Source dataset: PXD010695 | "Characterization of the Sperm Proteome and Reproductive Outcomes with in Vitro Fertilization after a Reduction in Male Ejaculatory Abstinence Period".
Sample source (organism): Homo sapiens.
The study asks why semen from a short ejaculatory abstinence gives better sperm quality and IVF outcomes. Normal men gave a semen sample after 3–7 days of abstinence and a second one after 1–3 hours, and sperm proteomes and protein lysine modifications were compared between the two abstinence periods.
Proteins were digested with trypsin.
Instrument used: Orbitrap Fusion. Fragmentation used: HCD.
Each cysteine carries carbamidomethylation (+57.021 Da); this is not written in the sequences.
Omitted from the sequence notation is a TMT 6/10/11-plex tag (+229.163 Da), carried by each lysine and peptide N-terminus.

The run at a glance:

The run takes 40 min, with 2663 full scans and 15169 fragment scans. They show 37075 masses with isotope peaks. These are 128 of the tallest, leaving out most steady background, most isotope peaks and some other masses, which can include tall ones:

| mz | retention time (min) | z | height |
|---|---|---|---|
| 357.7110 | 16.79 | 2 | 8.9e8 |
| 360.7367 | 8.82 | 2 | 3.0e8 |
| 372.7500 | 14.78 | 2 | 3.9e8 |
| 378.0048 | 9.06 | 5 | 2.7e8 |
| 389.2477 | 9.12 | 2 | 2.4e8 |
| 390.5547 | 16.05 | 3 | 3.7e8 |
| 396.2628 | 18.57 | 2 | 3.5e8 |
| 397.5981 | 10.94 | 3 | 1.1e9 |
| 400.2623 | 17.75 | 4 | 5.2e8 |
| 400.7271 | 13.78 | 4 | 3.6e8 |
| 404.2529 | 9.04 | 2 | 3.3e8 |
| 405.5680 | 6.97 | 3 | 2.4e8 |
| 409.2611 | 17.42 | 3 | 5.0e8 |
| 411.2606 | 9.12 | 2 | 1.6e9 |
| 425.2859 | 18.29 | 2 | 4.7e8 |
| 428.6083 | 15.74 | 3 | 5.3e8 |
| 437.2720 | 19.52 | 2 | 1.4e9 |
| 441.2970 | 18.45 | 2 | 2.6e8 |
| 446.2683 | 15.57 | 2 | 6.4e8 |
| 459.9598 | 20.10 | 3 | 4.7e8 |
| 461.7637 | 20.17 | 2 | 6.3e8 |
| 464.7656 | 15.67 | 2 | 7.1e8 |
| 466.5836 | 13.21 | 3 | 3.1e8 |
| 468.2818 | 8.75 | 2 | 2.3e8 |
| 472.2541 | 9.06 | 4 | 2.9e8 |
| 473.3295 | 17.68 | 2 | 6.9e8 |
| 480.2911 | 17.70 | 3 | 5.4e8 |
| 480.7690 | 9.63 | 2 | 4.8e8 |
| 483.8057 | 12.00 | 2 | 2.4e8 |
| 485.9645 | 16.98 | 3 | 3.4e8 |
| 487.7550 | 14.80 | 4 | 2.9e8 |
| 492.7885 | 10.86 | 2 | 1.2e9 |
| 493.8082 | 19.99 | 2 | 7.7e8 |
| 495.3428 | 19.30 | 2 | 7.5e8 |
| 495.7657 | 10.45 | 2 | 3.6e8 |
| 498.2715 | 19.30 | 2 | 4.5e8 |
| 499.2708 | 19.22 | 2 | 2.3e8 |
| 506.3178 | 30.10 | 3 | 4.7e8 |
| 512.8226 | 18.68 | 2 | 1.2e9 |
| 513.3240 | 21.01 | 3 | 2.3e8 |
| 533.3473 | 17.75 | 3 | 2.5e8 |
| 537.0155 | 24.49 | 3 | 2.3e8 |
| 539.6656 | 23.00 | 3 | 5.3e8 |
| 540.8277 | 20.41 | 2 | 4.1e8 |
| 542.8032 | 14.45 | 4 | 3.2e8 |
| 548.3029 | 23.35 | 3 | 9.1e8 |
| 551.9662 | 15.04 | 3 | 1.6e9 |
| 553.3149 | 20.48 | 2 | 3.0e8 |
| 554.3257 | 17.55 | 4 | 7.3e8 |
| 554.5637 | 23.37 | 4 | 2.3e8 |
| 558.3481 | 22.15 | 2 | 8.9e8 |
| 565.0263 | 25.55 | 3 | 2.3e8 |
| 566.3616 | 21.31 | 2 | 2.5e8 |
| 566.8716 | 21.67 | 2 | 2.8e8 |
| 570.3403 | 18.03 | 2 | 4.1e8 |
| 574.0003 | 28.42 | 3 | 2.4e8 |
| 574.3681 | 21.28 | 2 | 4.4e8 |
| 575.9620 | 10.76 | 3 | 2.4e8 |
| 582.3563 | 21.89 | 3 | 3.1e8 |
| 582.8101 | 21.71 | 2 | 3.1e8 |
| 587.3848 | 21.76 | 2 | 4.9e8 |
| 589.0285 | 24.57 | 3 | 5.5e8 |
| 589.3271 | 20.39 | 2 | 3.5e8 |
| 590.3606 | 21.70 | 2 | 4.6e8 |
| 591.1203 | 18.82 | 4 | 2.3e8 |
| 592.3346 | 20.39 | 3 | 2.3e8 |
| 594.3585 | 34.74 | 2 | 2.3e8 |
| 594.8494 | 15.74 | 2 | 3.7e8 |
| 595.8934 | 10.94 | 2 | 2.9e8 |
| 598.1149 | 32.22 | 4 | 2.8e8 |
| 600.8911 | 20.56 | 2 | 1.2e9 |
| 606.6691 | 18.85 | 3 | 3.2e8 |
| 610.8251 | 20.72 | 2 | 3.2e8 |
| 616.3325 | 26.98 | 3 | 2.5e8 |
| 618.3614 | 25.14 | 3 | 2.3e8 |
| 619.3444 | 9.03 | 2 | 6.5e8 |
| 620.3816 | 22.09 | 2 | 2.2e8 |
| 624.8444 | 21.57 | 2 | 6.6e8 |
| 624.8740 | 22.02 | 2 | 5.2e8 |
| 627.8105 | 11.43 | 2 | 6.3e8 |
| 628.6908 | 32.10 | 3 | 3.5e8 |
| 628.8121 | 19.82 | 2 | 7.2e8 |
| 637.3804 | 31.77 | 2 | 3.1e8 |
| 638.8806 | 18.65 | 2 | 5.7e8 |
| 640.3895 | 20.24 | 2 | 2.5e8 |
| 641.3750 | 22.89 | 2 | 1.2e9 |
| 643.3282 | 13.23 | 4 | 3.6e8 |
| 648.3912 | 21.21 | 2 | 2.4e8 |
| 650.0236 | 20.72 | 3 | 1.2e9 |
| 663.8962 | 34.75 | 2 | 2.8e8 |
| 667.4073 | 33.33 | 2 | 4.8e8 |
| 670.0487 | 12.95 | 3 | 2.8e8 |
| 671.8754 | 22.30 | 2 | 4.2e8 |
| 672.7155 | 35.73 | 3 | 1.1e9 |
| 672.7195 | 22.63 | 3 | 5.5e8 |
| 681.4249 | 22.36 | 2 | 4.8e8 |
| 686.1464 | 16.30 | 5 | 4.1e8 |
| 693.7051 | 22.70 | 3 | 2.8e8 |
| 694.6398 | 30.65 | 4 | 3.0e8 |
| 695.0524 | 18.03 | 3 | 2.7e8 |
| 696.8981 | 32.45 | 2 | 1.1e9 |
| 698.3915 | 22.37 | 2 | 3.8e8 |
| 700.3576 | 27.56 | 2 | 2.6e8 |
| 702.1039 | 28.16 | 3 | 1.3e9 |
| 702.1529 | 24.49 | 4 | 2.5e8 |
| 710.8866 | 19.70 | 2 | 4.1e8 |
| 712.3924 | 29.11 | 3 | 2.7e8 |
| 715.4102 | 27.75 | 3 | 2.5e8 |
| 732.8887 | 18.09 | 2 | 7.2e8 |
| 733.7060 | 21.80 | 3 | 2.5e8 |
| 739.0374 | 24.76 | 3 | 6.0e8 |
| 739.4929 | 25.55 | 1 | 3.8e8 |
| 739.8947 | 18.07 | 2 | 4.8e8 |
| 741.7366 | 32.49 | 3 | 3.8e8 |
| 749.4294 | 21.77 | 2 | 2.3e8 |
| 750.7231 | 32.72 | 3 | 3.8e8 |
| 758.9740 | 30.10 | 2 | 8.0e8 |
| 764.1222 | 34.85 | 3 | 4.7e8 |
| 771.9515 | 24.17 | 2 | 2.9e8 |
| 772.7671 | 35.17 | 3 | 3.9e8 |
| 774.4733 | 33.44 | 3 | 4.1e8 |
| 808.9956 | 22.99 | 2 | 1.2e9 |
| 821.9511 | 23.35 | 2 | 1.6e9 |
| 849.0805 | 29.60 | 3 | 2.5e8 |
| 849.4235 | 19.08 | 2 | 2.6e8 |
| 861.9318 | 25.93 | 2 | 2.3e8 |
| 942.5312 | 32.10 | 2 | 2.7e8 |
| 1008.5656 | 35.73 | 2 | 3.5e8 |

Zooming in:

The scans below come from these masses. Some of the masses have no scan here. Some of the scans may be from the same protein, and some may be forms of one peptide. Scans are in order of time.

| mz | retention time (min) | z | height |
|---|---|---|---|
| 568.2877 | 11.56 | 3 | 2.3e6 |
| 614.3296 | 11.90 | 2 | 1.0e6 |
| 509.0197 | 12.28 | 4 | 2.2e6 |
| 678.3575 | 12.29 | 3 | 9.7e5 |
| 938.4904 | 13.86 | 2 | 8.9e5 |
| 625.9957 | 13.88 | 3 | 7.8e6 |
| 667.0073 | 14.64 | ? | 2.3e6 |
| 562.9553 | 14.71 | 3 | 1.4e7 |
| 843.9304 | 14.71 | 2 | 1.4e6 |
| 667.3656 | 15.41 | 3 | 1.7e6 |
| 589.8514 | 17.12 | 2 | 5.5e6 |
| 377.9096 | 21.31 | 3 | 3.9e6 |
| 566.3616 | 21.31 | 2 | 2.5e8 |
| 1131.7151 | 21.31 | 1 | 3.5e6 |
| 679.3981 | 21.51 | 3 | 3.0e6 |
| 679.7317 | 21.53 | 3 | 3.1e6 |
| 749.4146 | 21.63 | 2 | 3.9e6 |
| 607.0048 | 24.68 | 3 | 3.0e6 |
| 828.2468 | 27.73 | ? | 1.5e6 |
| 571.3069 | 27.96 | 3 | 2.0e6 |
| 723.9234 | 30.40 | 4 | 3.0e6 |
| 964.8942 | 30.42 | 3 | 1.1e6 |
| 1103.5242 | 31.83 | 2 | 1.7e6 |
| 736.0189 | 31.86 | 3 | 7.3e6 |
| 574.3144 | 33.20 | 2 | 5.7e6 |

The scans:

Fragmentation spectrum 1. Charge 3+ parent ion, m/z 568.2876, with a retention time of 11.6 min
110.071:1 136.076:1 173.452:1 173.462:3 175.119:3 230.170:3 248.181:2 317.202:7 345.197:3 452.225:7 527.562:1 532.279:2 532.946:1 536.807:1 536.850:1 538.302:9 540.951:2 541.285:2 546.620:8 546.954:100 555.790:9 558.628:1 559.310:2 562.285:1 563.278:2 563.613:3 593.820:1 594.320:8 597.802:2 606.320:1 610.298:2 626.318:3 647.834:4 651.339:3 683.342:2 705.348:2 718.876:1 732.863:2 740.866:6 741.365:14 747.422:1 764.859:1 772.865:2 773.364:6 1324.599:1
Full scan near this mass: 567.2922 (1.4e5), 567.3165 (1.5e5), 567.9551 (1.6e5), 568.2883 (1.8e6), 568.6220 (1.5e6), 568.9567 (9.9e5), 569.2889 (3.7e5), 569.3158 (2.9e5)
Peptide: DM[Oxidation]TGKEDNYR
P(correct): 99%
From: Coatomer subunit gamma-1 (COPG1, Q9Y678)
Labelled peaks: 175.119 (y1), 452.225 (y3), 555.790 (y7++), 606.320 (y8++), 345.197 (b1), 626.318 (b7++), 683.342 (b8++), 597.802 (y8-NH3++), 317.202 (a1), 546.954 (prec-CH4SO+++), 562.285 (prec-H2O+++), 136.076 (imm. Y), 230.170 (tag ion)

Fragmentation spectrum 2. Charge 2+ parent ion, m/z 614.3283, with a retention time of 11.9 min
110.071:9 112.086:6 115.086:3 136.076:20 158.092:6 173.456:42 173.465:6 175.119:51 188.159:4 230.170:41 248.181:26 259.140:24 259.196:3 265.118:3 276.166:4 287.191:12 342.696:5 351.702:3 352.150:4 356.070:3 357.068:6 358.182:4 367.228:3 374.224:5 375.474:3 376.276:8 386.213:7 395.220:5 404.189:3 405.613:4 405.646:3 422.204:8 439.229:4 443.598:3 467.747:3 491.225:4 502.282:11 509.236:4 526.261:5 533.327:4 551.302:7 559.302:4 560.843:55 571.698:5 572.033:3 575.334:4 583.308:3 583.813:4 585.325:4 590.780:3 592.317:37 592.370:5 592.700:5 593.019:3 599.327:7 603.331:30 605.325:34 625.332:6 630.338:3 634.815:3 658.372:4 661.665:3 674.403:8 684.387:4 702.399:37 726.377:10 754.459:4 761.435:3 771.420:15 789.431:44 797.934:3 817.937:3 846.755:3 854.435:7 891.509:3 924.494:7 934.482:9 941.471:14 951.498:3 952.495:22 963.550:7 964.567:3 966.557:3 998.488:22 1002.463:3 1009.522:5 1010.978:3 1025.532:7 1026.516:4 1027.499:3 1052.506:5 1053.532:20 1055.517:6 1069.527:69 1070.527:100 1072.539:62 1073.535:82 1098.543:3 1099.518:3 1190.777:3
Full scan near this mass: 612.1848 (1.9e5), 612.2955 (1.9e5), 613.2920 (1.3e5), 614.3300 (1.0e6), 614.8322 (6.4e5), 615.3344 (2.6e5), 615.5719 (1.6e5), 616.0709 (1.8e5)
Peptide: GSQTVSYTR
P(correct): 99%
From: IgGFc-binding protein (FCGBP, Q9Y6R7)
Labelled peaks: 175.119 (y1), 276.166 (y2), 439.229 (y3), 526.261 (y4), 625.332 (y5), 726.377 (y6), 854.435 (y7), 941.471 (y8), 287.191 (b1), 374.224 (b2), 502.282 (b3), 603.331 (b4), 702.399 (b5), 789.431 (b6), 952.495 (b7), 1053.532 (b8), 158.092 (y1-NH3), 259.140 (y2-NH3), 422.204 (y3-NH3), 509.236 (y4-NH3), 585.325 (b4-H2O), 684.387 (b5-H2O), 771.420 (b6-H2O), 934.482 (b7-H2O), 259.196 (a1), 575.334 (a4), 674.403 (a5), 761.435 (a6), 924.494 (a7), 605.325 (prec-H2O++), 352.150 (internal SYT), 112.086 (imm. R-NH3), 136.076 (imm. Y), 230.170 (tag ion)

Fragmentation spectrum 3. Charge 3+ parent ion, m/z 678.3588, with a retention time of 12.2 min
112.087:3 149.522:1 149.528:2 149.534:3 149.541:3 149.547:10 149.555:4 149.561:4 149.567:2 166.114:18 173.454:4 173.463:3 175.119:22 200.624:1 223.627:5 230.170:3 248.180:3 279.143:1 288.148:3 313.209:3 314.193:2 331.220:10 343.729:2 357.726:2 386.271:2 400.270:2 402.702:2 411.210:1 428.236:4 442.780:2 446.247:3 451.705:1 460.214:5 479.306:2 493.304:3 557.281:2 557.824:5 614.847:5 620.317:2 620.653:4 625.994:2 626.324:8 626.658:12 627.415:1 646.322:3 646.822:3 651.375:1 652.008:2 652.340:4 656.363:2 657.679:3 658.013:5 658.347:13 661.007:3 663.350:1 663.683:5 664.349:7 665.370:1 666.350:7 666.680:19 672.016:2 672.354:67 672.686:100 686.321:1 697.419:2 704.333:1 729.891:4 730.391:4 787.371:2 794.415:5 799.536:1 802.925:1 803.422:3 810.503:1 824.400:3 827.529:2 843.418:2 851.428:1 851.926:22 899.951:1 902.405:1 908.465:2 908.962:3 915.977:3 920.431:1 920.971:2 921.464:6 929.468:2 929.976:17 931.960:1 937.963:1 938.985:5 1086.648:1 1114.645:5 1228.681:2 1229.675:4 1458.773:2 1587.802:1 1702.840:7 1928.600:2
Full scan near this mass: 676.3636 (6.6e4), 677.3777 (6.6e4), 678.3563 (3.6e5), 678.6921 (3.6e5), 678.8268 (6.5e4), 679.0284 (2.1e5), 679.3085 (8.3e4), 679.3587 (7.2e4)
Peptide: RLQSIGTENTEEN[Deamidated]RR
P(correct): 99%
From: Fructose-bisphosphate aldolase A (ALDOA, P04075)
Labelled peaks: 175.119 (y1), 331.220 (y2), 166.114 (y2++), 446.247 (y3), 223.627 (y3++), 288.148 (y4++), 704.333 (y5), 460.214 (y7++), 824.400 (y14++), 386.271 (b1), 627.415 (b3), 357.726 (b4++), 827.529 (b5), 442.780 (b6++), 493.304 (b7++), 1114.645 (b8), 557.824 (b8++), 1228.681 (b9), 614.847 (b9++), 665.370 (b10++), 1458.773 (b11), 729.891 (b11++), 794.415 (b12++), 1702.840 (b13), 851.926 (b13++), 929.976 (b14++), 313.209 (y2-H2O), 314.193 (y2-NH3), 428.236 (y3-H2O), 557.281 (y4-H2O), 279.143 (y4-H2O++), 686.321 (y5-H2O), 787.371 (y6-H2O), 902.405 (y7-NH3), 451.705 (y7-NH3++), 697.419 (b4-NH3), 810.503 (b5-NH3), 656.363 (b10-H2O++), 843.418 (b13-NH3++), 920.971 (b14-H2O++), 921.464 (b14-NH3++), 799.536 (a5), 1086.648 (a8), 672.354 (prec-H2O+++), 672.686 (prec-NH3+++), 112.087 (imm. R-NH3), 230.170 (tag ion), 730.391 (b11++ iso1)

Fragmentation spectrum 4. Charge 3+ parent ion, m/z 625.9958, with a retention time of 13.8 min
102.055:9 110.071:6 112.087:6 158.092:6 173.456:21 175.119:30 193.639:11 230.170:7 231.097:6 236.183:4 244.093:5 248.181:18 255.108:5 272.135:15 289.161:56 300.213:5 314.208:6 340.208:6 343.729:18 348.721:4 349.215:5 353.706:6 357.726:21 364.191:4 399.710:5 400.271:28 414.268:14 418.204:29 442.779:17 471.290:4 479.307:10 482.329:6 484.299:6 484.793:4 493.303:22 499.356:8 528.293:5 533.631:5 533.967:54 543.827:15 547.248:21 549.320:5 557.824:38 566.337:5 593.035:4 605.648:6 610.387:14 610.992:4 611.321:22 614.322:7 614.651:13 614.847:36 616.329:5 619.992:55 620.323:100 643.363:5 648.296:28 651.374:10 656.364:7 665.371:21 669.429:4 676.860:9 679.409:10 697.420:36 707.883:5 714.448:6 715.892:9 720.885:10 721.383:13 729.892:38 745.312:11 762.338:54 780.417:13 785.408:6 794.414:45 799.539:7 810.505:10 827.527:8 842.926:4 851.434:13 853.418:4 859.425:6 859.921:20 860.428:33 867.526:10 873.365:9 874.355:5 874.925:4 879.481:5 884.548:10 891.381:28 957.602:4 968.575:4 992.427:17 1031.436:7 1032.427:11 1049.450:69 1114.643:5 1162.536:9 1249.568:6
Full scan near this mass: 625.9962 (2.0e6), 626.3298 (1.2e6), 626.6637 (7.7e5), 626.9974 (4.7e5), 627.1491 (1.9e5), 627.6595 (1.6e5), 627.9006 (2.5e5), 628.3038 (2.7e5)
Relative to scan 3, the neutral mass is about 157.09 Da lighter. The peaks in common include scan 3's b7++, b8, b8++, b9++, b10++, b11++, b12++ and y1. Shifted by that mass, divided by the ion's charge: scan 3's b14++ to 851.434 (b13++ here), y3 to 289.161 (y2 here), y5 to 547.248 (y4 here).
Peptide: RLQSIGTENTEENR
P(correct): 99%
From: Fructose-bisphosphate aldolase A (ALDOA, P04075)
Labelled peaks: 175.119 (y1), 289.161 (y2), 418.204 (y3), 547.248 (y4), 648.296 (y5), 762.338 (y6), 891.381 (y7), 992.427 (y8), 1049.450 (y9), 1162.536 (y10), 1249.568 (y11), 193.639 (b1++), 499.356 (b2), 314.208 (b3++), 714.448 (b4), 357.726 (b4++), 827.527 (b5), 414.268 (b5++), 884.548 (b6), 442.779 (b6++), 493.303 (b7++), 1114.643 (b8), 557.824 (b8++), 614.847 (b9++), 665.371 (b10++), 729.892 (b11++), 794.414 (b12++), 851.434 (b13++), 158.092 (y1-NH3), 272.135 (y2-NH3), 745.312 (y6-NH3), 873.365 (y7-H2O), 874.355 (y7-NH3), 1031.436 (y9-H2O), 1032.427 (y9-NH3), 482.329 (b2-NH3), 610.387 (b3-NH3), 697.420 (b4-NH3), 348.721 (b4-H2O++), 349.215 (b4-NH3++), 810.505 (b5-NH3), 867.526 (b6-NH3), 968.575 (b7-NH3), 484.299 (b7-H2O++), 484.793 (b7-NH3++), 656.364 (b10-H2O++), 720.885 (b11-H2O++), 721.383 (b11-NH3++), 785.408 (b12-H2O++), 842.926 (b13-NH3++), 799.539 (a5), 619.992 (prec-H2O+++), 620.323 (prec-NH3+++), 231.097 (internal TE), 244.093 (internal EN), 102.055 (imm. E), 112.087 (imm. R-NH3), 230.170 (tag ion)

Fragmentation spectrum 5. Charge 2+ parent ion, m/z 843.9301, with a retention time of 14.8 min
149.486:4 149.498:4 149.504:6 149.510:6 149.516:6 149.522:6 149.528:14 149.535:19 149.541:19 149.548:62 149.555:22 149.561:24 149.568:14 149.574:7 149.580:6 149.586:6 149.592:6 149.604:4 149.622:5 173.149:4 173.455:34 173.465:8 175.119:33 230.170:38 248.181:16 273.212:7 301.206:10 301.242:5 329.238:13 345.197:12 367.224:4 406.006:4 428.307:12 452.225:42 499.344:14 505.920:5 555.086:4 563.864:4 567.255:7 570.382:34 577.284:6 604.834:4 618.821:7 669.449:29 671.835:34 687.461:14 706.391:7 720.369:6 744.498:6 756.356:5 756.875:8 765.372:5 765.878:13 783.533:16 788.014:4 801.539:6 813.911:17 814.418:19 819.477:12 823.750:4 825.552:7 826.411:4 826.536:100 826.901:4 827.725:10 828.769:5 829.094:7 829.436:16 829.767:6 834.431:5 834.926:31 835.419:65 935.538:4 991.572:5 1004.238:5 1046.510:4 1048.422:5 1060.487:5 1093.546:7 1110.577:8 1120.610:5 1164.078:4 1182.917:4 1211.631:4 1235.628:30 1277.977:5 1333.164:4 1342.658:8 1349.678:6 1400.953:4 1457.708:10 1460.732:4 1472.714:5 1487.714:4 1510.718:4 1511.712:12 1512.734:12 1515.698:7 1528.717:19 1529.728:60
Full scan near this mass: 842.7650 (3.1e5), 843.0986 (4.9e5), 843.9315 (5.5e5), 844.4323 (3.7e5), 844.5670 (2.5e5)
Relative to scan 1, the neutral mass is about 16.00 Da lighter. Recurring here: scan 1's b1, y1 and y3.
Peptide: DMTGKEDNYR
P(correct): 99%
From: Coatomer subunit gamma-1 (COPG1, Q9Y678)
Labelled peaks: 175.119 (y1), 452.225 (y3), 567.255 (y4), 1110.577 (y7), 1211.631 (y8), 1342.658 (y9), 671.835 (y9++), 345.197 (b1), 577.284 (b3), 991.572 (b5), 1120.610 (b6), 1235.628 (b7), 1349.678 (b8), 1512.734 (b9), 756.875 (b9++), 1093.546 (y7-NH3), 834.926 (prec-H2O++), 835.419 (prec-NH3++), 230.170 (tag ion)

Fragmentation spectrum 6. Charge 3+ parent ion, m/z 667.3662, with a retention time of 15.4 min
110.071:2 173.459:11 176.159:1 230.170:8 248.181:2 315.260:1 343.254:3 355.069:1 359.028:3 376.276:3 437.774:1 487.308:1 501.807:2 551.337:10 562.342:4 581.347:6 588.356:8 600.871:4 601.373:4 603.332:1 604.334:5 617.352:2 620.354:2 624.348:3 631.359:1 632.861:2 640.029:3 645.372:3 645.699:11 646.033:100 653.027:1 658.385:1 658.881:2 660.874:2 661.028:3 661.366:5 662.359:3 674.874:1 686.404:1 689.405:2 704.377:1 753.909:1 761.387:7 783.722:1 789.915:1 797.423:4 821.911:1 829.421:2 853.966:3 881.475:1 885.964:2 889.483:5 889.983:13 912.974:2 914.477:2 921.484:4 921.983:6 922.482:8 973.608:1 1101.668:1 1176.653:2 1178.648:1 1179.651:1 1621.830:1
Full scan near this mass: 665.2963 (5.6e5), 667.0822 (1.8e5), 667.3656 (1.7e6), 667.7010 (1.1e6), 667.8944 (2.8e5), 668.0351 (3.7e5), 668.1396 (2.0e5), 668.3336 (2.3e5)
Peptide: LSSEDKETM[Oxidation]EK
P(correct): 90%
From: Endoplasmic reticulum chaperone BiP (HSPA5, P11021)
Labelled peaks: 376.276 (y1), 620.354 (y6++), 829.421 (y10++), 343.254 (b1), 761.387 (b5), 624.348 (b7++), 674.874 (b8++), 487.308 (y2-H2O), 588.356 (y3-CH4SO), 689.405 (y4-CH4SO), 797.423 (y10-CH4SO++), 315.260 (a1), 646.033 (prec-CH4SO+++), 661.366 (prec-H2O+++), 230.170 (tag ion)

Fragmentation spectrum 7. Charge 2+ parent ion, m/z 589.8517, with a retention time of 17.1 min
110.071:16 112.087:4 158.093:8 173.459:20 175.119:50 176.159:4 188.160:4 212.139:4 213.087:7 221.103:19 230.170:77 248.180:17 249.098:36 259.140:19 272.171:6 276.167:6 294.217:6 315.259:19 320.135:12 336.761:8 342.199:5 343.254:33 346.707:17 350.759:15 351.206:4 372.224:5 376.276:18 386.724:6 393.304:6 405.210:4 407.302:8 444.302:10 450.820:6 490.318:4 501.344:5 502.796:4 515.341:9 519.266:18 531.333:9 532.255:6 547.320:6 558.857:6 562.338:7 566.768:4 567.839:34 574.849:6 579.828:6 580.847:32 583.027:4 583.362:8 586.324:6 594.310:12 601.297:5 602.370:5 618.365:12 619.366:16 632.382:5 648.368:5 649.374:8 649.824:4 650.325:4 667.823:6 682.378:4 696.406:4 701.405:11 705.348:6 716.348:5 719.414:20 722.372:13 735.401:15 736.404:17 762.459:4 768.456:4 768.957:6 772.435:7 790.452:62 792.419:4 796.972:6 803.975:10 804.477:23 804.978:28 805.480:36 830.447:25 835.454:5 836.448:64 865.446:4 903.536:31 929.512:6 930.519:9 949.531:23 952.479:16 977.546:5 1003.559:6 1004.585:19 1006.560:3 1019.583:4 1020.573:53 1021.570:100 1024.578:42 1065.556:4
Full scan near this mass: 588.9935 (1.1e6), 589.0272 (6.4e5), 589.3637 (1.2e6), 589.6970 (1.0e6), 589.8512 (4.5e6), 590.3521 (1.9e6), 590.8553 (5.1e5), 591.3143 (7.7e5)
Peptide: LTSTSAITR
P(correct): 99%
From: Phosphofurin acidic cluster sorting protein 1 (PACS1, Q6VY07)
Labelled peaks: 175.119 (y1), 276.167 (y2), 547.320 (y5), 648.368 (y6), 735.401 (y7), 836.448 (y8), 343.254 (b1), 444.302 (b2), 531.333 (b3), 632.382 (b4), 719.414 (b5), 790.452 (b6), 903.536 (b7), 1004.585 (b8), 158.093 (y1-NH3), 259.140 (y2-NH3), 372.224 (y3-NH3), 701.405 (b5-H2O), 772.435 (b6-H2O), 315.259 (a1), 762.459 (a6), 580.847 (prec-H2O++), 112.087 (imm. R-NH3), 230.170 (tag ion)

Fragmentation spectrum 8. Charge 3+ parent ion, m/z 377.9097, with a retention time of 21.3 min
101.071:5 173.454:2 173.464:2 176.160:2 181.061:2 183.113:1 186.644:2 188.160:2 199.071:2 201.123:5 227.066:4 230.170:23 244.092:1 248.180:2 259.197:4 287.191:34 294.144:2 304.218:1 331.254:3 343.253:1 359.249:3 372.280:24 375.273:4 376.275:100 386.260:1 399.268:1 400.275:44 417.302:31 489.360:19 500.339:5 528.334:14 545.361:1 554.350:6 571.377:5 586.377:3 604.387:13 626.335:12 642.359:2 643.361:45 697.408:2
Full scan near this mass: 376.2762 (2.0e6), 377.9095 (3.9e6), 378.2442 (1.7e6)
Peptide: GGALDIK
P(correct): 90%
From: Glutamate receptor ionotropic, delta-2 (GRID2, O43424)
Labelled peaks: 376.275 (y1), 489.360 (y2), 604.387 (y3), 287.191 (b1), 528.334 (b4), 643.361 (b5), 359.249 (y1-NH3), 586.377 (y3-H2O), 259.197 (a1), 500.339 (a4), 230.170 (tag ion)

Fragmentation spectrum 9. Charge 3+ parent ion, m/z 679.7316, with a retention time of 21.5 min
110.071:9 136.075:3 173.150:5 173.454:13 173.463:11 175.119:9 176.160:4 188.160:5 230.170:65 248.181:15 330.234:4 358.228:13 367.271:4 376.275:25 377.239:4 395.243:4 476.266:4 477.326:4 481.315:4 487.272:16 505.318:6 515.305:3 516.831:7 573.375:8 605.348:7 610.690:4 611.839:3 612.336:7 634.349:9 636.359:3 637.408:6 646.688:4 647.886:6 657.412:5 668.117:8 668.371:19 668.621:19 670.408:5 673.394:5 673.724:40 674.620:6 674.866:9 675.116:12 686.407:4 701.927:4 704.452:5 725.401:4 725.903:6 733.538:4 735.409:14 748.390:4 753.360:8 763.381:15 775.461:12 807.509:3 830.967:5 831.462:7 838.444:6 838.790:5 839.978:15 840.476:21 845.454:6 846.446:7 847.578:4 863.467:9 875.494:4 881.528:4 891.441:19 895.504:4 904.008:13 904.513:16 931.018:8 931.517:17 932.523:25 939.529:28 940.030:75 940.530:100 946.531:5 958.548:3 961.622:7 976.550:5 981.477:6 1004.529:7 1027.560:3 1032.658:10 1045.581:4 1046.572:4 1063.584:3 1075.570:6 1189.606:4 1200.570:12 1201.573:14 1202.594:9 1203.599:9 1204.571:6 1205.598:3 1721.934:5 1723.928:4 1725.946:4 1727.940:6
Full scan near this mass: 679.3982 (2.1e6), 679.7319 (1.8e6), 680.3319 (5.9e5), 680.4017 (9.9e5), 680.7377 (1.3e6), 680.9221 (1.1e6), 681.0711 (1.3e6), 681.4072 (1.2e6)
Peptide: QEFEQLANNKK picked at isotope +1
P(correct): 99%
From: Cilia- and flagella-associated protein 157 (CFAP157, Q5JU67)
Labelled peaks: 376.275 (y1), 733.538 (y2), 367.271 (y2++), 847.578 (y3), 961.622 (y4), 481.315 (y4++), 1032.658 (y5), 516.831 (y5++), 573.375 (y6++), 637.408 (y7++), 701.927 (y8++), 775.461 (y9++), 839.978 (y10++), 358.228 (b1), 487.272 (b2), 634.349 (b3), 763.381 (b4), 891.441 (b5), 1004.529 (b6), 1075.570 (b7), 1189.606 (b8), 830.967 (b10++), 831.462 (y10-NH3++), 330.234 (a1), 673.394 (prec-H2O+++), 673.724 (prec-NH3+++), 230.170 (tag ion), 840.476 (y10++ iso1)

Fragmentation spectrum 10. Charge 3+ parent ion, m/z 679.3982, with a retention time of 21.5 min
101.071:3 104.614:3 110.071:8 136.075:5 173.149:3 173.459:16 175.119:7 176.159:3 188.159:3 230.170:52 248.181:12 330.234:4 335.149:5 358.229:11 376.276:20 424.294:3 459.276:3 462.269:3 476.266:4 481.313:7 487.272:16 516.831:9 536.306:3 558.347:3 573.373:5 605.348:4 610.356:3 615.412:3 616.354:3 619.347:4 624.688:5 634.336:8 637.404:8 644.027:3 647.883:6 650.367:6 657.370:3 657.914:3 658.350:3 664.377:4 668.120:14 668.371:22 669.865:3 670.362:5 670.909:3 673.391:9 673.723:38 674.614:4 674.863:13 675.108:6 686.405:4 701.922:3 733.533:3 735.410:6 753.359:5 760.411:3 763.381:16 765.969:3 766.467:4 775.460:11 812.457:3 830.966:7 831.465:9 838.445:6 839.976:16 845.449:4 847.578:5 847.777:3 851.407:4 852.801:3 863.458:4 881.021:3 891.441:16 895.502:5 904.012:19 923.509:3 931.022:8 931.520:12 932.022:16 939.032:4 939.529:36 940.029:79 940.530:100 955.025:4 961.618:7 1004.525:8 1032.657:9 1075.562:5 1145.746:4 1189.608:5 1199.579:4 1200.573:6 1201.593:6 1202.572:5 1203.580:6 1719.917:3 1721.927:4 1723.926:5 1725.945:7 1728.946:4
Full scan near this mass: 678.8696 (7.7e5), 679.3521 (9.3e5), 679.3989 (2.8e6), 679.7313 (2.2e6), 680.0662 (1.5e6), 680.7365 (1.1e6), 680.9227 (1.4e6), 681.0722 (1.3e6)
Peptide: QEFEQLANNKK
P(correct): 99%
From: Cilia- and flagella-associated protein 157 (CFAP157, Q5JU67)
Labelled peaks: 376.276 (y1), 733.533 (y2), 847.578 (y3), 424.294 (y3++), 961.618 (y4), 481.313 (y4++), 1032.657 (y5), 516.831 (y5++), 1145.746 (y6), 573.373 (y6++), 637.404 (y7++), 701.922 (y8++), 775.460 (y9++), 839.976 (y10++), 358.229 (b1), 487.272 (b2), 634.336 (b3), 763.381 (b4), 891.441 (b5), 1004.525 (b6), 1075.562 (b7), 1189.608 (b8), 831.465 (y10-NH3++), 330.234 (a1), 459.276 (a2), 673.391 (prec-H2O+++), 673.723 (prec-NH3+++), 101.071 (imm. Q), 230.170 (tag ion)

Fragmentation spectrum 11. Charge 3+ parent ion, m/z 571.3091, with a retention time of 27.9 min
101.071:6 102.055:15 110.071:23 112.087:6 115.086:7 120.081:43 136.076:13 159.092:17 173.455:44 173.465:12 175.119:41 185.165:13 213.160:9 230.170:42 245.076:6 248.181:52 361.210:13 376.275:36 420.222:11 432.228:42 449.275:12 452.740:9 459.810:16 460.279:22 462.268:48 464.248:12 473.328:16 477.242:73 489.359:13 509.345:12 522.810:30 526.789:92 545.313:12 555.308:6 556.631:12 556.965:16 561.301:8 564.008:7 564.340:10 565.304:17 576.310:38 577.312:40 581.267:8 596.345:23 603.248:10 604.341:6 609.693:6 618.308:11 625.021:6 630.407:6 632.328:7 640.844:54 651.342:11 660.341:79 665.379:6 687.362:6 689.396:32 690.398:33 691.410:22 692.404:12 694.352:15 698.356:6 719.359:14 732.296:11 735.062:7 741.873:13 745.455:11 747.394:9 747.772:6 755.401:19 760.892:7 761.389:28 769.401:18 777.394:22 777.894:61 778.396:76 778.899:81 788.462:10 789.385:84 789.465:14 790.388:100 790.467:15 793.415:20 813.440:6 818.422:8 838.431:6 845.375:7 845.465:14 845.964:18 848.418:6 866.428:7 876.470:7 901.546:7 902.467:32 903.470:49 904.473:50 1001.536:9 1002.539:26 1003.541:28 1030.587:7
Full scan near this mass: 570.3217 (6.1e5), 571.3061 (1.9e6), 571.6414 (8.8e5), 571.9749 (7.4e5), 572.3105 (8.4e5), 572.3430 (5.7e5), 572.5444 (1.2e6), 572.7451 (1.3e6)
Peptide: SDIDEIVLVGGSTR, carrying a sodium ion in place of a proton (+21.982 Da) at an undetermined site
P(correct): 90%
From: Endoplasmic reticulum chaperone BiP (HSPA5, P11021)
Labelled peaks: 175.119 (y1), 420.222 (y4), 477.242 (y5), 576.310 (y6), 689.396 (y7), 788.462 (y8), 901.546 (y9), 526.789 (y10++), 640.844 (y12++), 698.356 (y13++), 432.228 (b2), 545.313 (b3), 660.341 (b4), 632.328 (y12-NH3++), 565.304 (prec-H2O+++), 112.087 (imm. R-NH3), 230.170 (tag ion)

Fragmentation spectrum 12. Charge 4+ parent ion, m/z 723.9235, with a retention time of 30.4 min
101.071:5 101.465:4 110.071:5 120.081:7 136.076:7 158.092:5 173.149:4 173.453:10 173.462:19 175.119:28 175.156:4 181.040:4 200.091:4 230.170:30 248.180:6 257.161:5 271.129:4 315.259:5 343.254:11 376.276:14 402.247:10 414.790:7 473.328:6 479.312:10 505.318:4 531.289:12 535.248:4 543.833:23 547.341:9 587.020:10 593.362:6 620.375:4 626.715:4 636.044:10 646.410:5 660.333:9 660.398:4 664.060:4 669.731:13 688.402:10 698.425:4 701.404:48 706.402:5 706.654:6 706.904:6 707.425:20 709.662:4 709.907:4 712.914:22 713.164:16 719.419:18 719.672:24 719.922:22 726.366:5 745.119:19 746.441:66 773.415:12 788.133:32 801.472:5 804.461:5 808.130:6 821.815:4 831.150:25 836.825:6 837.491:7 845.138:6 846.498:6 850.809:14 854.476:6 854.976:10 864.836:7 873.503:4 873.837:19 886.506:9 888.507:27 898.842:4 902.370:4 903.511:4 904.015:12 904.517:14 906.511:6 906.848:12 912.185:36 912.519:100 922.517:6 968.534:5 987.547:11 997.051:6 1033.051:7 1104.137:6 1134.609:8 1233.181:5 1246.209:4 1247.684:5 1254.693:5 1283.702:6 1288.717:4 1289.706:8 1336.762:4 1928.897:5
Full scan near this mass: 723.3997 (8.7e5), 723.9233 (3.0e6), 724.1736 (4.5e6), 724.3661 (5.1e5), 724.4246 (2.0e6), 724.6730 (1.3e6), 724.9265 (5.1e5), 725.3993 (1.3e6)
Peptide: LQKEEVTDKFTLLEEQVR
P(correct): 99%
From: Cilia- and flagella-associated protein 157 (CFAP157, Q5JU67)
Labelled peaks: 175.119 (y1), 402.247 (y3), 531.289 (y4), 660.333 (y5), 773.415 (y6), 886.506 (y7), 987.547 (y8), 1134.609 (y9), 746.441 (y10++), 854.476 (y12++), 904.015 (y13++), 968.534 (y14++), 1033.051 (y15++), 808.130 (y16+++), 850.809 (y17+++), 343.254 (b1), 414.790 (b3++), 479.312 (b4++), 543.833 (b5++), 593.362 (b6++), 701.404 (b8++), 587.020 (b9+++), 636.044 (b10+++), 669.731 (b11+++), 707.425 (b12+++), 745.119 (b13+++), 788.133 (b14+++), 1246.209 (b15++), 831.150 (b15+++), 873.837 (b16+++), 906.848 (b17+++), 158.092 (y1-NH3), 257.161 (y2-NH3), 315.259 (a1), 719.419 (prec-H2O++++), 719.672 (prec-NH3++++), 101.071 (imm. Q), 120.081 (imm. F), 230.170 (tag ion), 719.922 (prec-NH3++++ iso1), 854.976 (y12++ iso1), 904.517 (y13++ iso1)

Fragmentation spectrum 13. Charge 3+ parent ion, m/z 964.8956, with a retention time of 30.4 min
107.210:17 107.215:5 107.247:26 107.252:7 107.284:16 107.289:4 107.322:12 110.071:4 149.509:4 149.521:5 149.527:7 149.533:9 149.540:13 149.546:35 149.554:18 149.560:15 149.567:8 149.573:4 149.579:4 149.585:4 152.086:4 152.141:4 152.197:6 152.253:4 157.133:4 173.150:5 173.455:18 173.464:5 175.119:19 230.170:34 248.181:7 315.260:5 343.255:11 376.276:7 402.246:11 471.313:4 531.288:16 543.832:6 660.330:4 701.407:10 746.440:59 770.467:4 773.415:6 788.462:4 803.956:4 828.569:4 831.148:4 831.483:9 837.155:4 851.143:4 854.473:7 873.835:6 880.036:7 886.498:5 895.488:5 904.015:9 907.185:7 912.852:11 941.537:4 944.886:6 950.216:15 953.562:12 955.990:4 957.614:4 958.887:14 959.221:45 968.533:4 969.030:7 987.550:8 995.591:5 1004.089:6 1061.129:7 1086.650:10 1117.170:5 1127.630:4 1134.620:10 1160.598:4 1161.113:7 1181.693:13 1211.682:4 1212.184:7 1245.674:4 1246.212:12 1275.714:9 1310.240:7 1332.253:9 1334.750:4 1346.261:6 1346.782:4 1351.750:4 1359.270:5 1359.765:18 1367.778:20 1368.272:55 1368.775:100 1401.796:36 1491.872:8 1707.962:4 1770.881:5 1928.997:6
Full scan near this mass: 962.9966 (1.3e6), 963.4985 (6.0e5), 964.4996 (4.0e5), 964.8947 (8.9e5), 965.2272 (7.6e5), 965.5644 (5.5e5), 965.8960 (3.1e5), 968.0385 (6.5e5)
Same neutral mass as scan 12, at another charge and at about the same time. Shared peaks include that scan's y6, y7, y8, y9, y10++, y12++, y13++ and y14++.
Peptide: LQKEEVTDKFTLLEEQVR
P(correct): 99%
From: Cilia- and flagella-associated protein 157 (CFAP157, Q5JU67)
Labelled peaks: 175.119 (y1), 402.246 (y3), 531.288 (y4), 660.330 (y5), 773.415 (y6), 886.498 (y7), 987.550 (y8), 1134.620 (y9), 1491.872 (y10), 746.440 (y10++), 803.956 (y11++), 1707.962 (y12), 854.473 (y12++), 904.015 (y13++), 968.533 (y14++), 1211.682 (y16++), 1275.714 (y17++), 343.255 (b1), 471.313 (b2), 828.569 (b3), 957.614 (b4), 1086.650 (b5), 543.832 (b5++), 1401.796 (b8), 701.407 (b8++), 880.036 (b9++), 953.562 (b10++), 1004.089 (b11++), 1117.170 (b13++), 1181.693 (b14++), 1246.212 (b15++), 1310.240 (b16++), 1359.765 (b17++), 895.488 (y13-NH3++), 315.260 (a1), 958.887 (prec-H2O+++), 959.221 (prec-NH3+++), 230.170 (tag ion), 969.030 (y14++ iso1), 1212.184 (y16++ iso1)

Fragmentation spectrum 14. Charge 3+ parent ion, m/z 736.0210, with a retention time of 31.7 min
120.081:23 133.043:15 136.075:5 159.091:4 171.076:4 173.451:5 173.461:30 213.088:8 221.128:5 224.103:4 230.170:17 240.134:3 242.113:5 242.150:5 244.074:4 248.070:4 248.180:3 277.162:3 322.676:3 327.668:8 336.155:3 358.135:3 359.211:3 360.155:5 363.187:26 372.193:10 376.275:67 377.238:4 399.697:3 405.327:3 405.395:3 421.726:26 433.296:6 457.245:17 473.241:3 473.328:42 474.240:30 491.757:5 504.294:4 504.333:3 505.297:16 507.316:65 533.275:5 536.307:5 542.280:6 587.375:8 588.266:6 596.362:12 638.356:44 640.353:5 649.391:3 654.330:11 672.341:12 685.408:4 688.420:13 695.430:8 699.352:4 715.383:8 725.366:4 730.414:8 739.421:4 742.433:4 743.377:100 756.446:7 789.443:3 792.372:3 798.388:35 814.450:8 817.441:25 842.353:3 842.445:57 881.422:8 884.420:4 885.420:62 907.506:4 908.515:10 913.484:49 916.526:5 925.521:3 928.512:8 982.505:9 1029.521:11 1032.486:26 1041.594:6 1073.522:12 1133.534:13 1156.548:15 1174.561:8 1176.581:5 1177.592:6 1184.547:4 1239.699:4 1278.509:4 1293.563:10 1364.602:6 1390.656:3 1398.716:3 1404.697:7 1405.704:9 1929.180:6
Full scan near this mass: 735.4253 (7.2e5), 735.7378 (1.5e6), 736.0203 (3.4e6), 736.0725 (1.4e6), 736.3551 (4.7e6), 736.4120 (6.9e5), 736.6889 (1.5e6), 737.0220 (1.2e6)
Peptide: EDPTAVACTFSCMMK
P(correct): 99%
From: Coatomer subunit gamma-1 (COPG1, Q9Y678)
Labelled peaks: 376.275 (y1), 507.316 (y2), 638.356 (y3), 798.388 (y4), 399.697 (y4++), 885.420 (y5), 1032.486 (y6), 1133.534 (y7), 1293.563 (y8), 1364.602 (y9), 359.211 (b1), 474.240 (b2), 672.341 (b4), 743.377 (b5), 842.445 (b6), 913.484 (b7), 1073.522 (b8), 1174.561 (b9), 654.330 (b4-H2O), 725.366 (b5-H2O), 1156.548 (b9-H2O), 1390.656 (b11-H2O), 715.383 (a5), 814.450 (a6), 213.088 (internal DP), 242.150 (internal AVA), 248.070 (internal SC), 336.155 (internal TFS), 120.081 (imm. F), 133.043 (imm. C(cam)), 230.170 (tag ion)
Apparently also in the isolation window: FQPQSPDFLDITNPK/3 at m/z 735.74, with 473.328 (y2), 505.297 (b2), 587.375 (y3), 688.420 (y4), 817.441 (b5), 916.526 (y6), 1029.521 (b7), 1176.581 (b8), 1404.697 (b10)

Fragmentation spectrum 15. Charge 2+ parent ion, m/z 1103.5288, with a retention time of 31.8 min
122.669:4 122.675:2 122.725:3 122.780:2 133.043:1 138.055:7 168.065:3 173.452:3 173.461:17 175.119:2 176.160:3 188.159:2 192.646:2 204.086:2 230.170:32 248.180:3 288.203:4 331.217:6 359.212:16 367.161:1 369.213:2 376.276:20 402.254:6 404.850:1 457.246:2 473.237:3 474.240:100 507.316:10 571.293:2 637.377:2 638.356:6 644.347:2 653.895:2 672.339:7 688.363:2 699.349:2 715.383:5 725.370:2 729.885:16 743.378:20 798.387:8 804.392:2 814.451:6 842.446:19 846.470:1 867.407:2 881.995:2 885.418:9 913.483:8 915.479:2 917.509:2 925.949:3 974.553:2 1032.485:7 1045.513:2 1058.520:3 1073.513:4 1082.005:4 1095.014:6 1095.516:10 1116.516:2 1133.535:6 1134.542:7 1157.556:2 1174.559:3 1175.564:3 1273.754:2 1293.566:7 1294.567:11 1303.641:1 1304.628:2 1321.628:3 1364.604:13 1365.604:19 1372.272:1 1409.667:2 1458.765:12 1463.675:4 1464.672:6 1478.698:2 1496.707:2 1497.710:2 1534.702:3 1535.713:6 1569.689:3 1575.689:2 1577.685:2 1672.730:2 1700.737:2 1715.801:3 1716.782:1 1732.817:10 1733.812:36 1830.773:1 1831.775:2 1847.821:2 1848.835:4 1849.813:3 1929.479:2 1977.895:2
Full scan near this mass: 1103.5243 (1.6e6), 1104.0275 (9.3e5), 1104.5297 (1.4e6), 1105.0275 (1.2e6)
The same neutral mass as scan 14, in a different charge state and at about the same time. The peaks in common include scan 14's y2, y3, y4, y5, y6, y7, y8 and y9.
Peptide: EDPTAVACTFSCMMK
P(correct): 99%
From: Coatomer subunit gamma-1 (COPG1, Q9Y678)
Labelled peaks: 376.276 (y1), 507.316 (y2), 638.356 (y3), 798.387 (y4), 885.418 (y5), 1032.485 (y6), 1133.535 (y7), 1293.566 (y8), 1364.604 (y9), 1463.675 (y10), 1534.702 (y11), 1732.817 (y13), 1847.821 (y14), 359.212 (b1), 474.240 (b2), 571.293 (b3), 672.339 (b4), 743.378 (b5), 842.446 (b6), 913.483 (b7), 1073.513 (b8), 1174.559 (b9), 1321.628 (b10), 1830.773 (b14), 867.407 (y5-H2O), 1116.516 (y7-NH3), 725.370 (b5-H2O), 331.217 (a1), 644.347 (a4), 715.383 (a5), 814.451 (a6), 1045.513 (a8), 1095.014 (prec-NH3++), 369.213 (internal PTAV), 133.043 (imm. C(cam)), 230.170 (tag ion), 1095.516 (prec-NH3++ iso1), 1134.542 (y7 iso1), 1175.564 (b9 iso1), 1294.567 (y8 iso1), 1365.604 (y9 iso1), 1464.672 (y10 iso1), 1831.775 (b14 iso1)

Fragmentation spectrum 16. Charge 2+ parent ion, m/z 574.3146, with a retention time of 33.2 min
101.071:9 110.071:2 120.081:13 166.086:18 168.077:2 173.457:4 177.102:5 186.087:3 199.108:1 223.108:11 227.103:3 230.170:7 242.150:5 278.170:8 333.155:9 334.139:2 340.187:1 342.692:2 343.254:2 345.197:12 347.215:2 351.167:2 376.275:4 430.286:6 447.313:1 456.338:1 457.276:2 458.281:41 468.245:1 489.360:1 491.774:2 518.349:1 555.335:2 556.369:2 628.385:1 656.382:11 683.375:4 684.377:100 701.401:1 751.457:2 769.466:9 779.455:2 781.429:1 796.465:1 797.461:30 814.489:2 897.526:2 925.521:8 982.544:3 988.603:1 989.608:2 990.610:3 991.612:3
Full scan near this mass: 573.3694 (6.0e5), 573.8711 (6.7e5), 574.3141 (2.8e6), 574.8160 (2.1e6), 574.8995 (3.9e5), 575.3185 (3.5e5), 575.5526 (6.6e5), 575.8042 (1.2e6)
Peptide: DIPELQGF
P(correct): 99%
From: Acetoacetyl-CoA synthetase (AACS, Q86V21)
Labelled peaks: 166.086 (y1), 223.108 (y2), 351.167 (y3), 345.197 (b1), 458.281 (b2), 555.335 (b3), 684.377 (b4), 797.461 (b5), 925.521 (b6), 982.544 (b7), 333.155 (y3-H2O), 334.139 (y3-NH3), 779.455 (b5-H2O), 430.286 (a2), 656.382 (a4), 769.466 (a5), 897.526 (a6), 186.087 (internal QG), 199.108 (internal PE-CO), 227.103 (internal PE), 242.150 (internal LQ), 340.187 (internal IPE), 468.245 (internal PELQ), 101.071 (imm. Q), 120.081 (imm. F), 230.170 (tag ion)

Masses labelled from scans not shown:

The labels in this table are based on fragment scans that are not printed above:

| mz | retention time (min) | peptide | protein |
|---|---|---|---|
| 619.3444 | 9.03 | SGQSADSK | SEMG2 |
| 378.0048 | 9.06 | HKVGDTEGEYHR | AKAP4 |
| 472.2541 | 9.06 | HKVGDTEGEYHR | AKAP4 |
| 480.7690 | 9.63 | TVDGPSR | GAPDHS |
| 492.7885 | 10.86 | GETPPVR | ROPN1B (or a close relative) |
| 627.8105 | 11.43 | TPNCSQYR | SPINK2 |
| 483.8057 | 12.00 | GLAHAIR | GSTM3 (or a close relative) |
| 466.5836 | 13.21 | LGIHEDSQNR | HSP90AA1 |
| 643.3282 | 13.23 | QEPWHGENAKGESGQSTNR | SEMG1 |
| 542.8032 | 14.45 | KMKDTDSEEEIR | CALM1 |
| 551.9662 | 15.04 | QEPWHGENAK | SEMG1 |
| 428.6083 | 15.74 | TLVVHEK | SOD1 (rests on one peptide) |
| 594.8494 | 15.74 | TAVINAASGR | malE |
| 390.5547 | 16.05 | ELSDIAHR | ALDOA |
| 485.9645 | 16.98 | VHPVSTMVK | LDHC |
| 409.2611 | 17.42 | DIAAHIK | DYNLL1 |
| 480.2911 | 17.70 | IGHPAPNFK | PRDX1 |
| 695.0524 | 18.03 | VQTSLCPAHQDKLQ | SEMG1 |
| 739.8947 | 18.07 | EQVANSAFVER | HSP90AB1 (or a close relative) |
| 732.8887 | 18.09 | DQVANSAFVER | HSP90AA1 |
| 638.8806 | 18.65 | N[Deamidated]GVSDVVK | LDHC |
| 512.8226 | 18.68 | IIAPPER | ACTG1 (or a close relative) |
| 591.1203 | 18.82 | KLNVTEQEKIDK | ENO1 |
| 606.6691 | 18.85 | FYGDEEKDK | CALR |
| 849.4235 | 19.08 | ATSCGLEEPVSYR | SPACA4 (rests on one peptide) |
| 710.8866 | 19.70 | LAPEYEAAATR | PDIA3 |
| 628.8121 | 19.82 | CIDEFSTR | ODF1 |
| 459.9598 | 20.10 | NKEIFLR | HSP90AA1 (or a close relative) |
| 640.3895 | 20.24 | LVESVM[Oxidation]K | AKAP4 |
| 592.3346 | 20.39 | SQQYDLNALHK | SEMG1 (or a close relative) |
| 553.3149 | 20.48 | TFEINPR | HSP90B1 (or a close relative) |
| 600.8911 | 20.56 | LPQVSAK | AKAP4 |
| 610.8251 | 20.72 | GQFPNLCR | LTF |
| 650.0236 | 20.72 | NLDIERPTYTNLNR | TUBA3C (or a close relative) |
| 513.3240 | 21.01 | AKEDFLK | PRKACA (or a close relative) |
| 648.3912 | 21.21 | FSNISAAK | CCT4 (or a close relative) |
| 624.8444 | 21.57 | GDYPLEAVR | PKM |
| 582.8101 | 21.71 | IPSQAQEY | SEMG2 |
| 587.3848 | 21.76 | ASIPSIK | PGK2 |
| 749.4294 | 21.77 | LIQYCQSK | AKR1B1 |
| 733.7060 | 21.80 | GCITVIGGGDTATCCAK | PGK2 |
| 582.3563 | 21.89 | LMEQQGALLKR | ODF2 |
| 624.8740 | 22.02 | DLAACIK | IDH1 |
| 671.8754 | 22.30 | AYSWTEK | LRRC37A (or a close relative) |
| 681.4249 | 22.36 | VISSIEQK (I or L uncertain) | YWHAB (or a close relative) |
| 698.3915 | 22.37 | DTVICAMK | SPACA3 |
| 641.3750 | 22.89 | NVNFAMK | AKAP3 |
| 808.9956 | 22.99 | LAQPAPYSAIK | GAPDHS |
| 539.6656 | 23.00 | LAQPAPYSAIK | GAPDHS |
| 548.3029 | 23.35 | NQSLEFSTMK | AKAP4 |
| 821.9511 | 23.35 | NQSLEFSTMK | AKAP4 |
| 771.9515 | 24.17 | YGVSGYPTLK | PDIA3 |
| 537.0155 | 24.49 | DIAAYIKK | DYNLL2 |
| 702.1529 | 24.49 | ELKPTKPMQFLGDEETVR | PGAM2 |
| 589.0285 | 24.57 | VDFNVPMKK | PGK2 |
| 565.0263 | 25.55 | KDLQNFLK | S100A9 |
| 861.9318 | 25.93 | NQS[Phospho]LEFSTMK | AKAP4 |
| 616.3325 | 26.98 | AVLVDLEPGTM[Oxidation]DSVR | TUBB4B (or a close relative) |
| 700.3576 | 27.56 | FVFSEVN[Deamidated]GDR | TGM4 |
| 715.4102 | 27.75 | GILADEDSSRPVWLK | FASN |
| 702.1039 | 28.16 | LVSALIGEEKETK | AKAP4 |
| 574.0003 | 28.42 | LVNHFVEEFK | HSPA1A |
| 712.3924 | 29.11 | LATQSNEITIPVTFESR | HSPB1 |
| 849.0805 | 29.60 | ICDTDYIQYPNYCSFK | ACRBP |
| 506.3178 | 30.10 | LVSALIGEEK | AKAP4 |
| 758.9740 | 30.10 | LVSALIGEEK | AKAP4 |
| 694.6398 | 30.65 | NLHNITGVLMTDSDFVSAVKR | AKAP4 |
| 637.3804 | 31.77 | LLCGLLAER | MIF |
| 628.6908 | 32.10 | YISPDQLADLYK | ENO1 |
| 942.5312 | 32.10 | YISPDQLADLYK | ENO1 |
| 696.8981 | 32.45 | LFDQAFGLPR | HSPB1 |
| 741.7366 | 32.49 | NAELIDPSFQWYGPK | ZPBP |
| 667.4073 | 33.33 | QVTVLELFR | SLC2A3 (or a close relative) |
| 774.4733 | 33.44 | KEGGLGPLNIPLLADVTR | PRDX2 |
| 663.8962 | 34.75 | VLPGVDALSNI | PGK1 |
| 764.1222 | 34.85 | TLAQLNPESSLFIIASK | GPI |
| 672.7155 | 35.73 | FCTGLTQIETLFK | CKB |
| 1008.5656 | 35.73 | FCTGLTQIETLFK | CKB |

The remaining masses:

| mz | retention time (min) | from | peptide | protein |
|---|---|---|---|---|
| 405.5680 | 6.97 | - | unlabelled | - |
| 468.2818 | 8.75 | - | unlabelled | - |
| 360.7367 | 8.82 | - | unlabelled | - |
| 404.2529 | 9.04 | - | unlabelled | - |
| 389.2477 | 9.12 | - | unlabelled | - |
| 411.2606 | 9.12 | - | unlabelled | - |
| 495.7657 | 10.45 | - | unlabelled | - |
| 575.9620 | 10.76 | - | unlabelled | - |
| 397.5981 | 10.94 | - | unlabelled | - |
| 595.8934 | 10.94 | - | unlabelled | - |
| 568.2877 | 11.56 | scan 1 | DM[Oxidation]TGKEDNYR | COPG1 |
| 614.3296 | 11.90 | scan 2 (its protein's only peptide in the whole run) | GSQTVSYTR | FCGBP (rests on one peptide) |
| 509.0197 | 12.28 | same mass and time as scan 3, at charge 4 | RLQSIGTENTEEN[Deamidated]RR | ALDOA |
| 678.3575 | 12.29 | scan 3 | RLQSIGTENTEEN[Deamidated]RR | ALDOA |
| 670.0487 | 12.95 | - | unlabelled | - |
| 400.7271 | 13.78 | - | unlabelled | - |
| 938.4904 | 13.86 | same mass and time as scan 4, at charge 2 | RLQSIGTENTEENR | ALDOA |
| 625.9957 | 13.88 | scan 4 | RLQSIGTENTEENR | ALDOA |
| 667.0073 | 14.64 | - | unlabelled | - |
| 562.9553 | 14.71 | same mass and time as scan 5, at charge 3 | DMTGKEDNYR | COPG1 |
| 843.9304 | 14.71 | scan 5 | DMTGKEDNYR | COPG1 |
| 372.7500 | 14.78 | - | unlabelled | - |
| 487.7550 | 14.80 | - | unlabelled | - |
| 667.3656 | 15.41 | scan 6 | LSSEDKETM[Oxidation]EK | HSPA5 |
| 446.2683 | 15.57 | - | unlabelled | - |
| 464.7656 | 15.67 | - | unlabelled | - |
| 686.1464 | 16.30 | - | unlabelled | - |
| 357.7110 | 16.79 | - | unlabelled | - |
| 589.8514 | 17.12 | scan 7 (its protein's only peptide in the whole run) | LTSTSAITR | PACS1 (rests on one peptide) |
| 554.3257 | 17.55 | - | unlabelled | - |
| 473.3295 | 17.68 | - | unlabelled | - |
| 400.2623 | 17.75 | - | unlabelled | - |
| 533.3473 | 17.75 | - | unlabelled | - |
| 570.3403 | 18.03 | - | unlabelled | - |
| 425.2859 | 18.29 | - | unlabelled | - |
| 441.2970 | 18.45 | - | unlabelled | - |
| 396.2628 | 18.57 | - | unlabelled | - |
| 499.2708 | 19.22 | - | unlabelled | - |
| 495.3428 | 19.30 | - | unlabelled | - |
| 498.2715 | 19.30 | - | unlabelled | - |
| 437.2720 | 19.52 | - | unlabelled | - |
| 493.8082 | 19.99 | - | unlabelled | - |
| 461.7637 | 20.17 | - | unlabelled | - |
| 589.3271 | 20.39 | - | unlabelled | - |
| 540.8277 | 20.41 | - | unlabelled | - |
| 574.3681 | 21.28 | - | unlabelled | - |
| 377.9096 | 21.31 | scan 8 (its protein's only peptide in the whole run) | GGALDIK | GRID2 (rests on one peptide) |
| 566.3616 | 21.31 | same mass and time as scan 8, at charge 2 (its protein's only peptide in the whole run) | GGALDIK | GRID2 (rests on one peptide) |
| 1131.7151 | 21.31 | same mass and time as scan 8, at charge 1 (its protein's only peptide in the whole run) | GGALDIK | GRID2 (rests on one peptide) |
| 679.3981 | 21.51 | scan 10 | QEFEQLANNKK | CFAP157 |
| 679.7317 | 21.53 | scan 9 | QEFEQLANNKK picked at isotope +1 | CFAP157 |
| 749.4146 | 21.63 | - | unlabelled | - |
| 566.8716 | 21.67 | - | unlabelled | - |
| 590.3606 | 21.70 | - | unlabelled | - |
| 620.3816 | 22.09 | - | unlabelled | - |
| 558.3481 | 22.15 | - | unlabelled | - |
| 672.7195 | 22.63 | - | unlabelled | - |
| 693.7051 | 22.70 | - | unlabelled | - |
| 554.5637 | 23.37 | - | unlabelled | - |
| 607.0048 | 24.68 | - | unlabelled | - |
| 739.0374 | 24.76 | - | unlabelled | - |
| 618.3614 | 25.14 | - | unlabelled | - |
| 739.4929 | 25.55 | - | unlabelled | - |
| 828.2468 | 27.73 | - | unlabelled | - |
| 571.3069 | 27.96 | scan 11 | SDIDEIVLVGGSTR with a sodium ion in place of a proton (+21.982 Da) (unlocalised) | HSPA5 |
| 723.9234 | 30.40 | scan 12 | LQKEEVTDKFTLLEEQVR | CFAP157 |
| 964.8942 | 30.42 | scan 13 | LQKEEVTDKFTLLEEQVR | CFAP157 |
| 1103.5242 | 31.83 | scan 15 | EDPTAVACTFSCMMK | COPG1 |
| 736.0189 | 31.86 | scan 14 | EDPTAVACTFSCMMK | COPG1 |
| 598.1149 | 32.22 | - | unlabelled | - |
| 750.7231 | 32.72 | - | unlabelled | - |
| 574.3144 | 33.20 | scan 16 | DIPELQGF | AACS |
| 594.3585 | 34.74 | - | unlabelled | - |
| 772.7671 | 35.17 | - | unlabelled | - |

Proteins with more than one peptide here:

- Scans 1, 5, 14 and 15: 2 peptides of Coatomer subunit gamma-1 (COPG1, Q9Y678). These scans cover residues 112-121 and 715-729 of its 874 residues.
- Scans 3 and 4: 2 peptides of Fructose-bisphosphate aldolase A (ALDOA, P04075). These scans cover residues 43-57 of its 364 residues.
- Scans 6 and 11: 2 peptides of Endoplasmic reticulum chaperone BiP (HSPA5, P11021). These scans cover residues 354-367 and 586-596 of its 654 residues.
- Scans 9, 10, 12 and 13: 2 peptides of Cilia- and flagella-associated protein 157 (CFAP157, Q5JU67). These scans cover residues 71-81 and 156-173 of its 520 residues.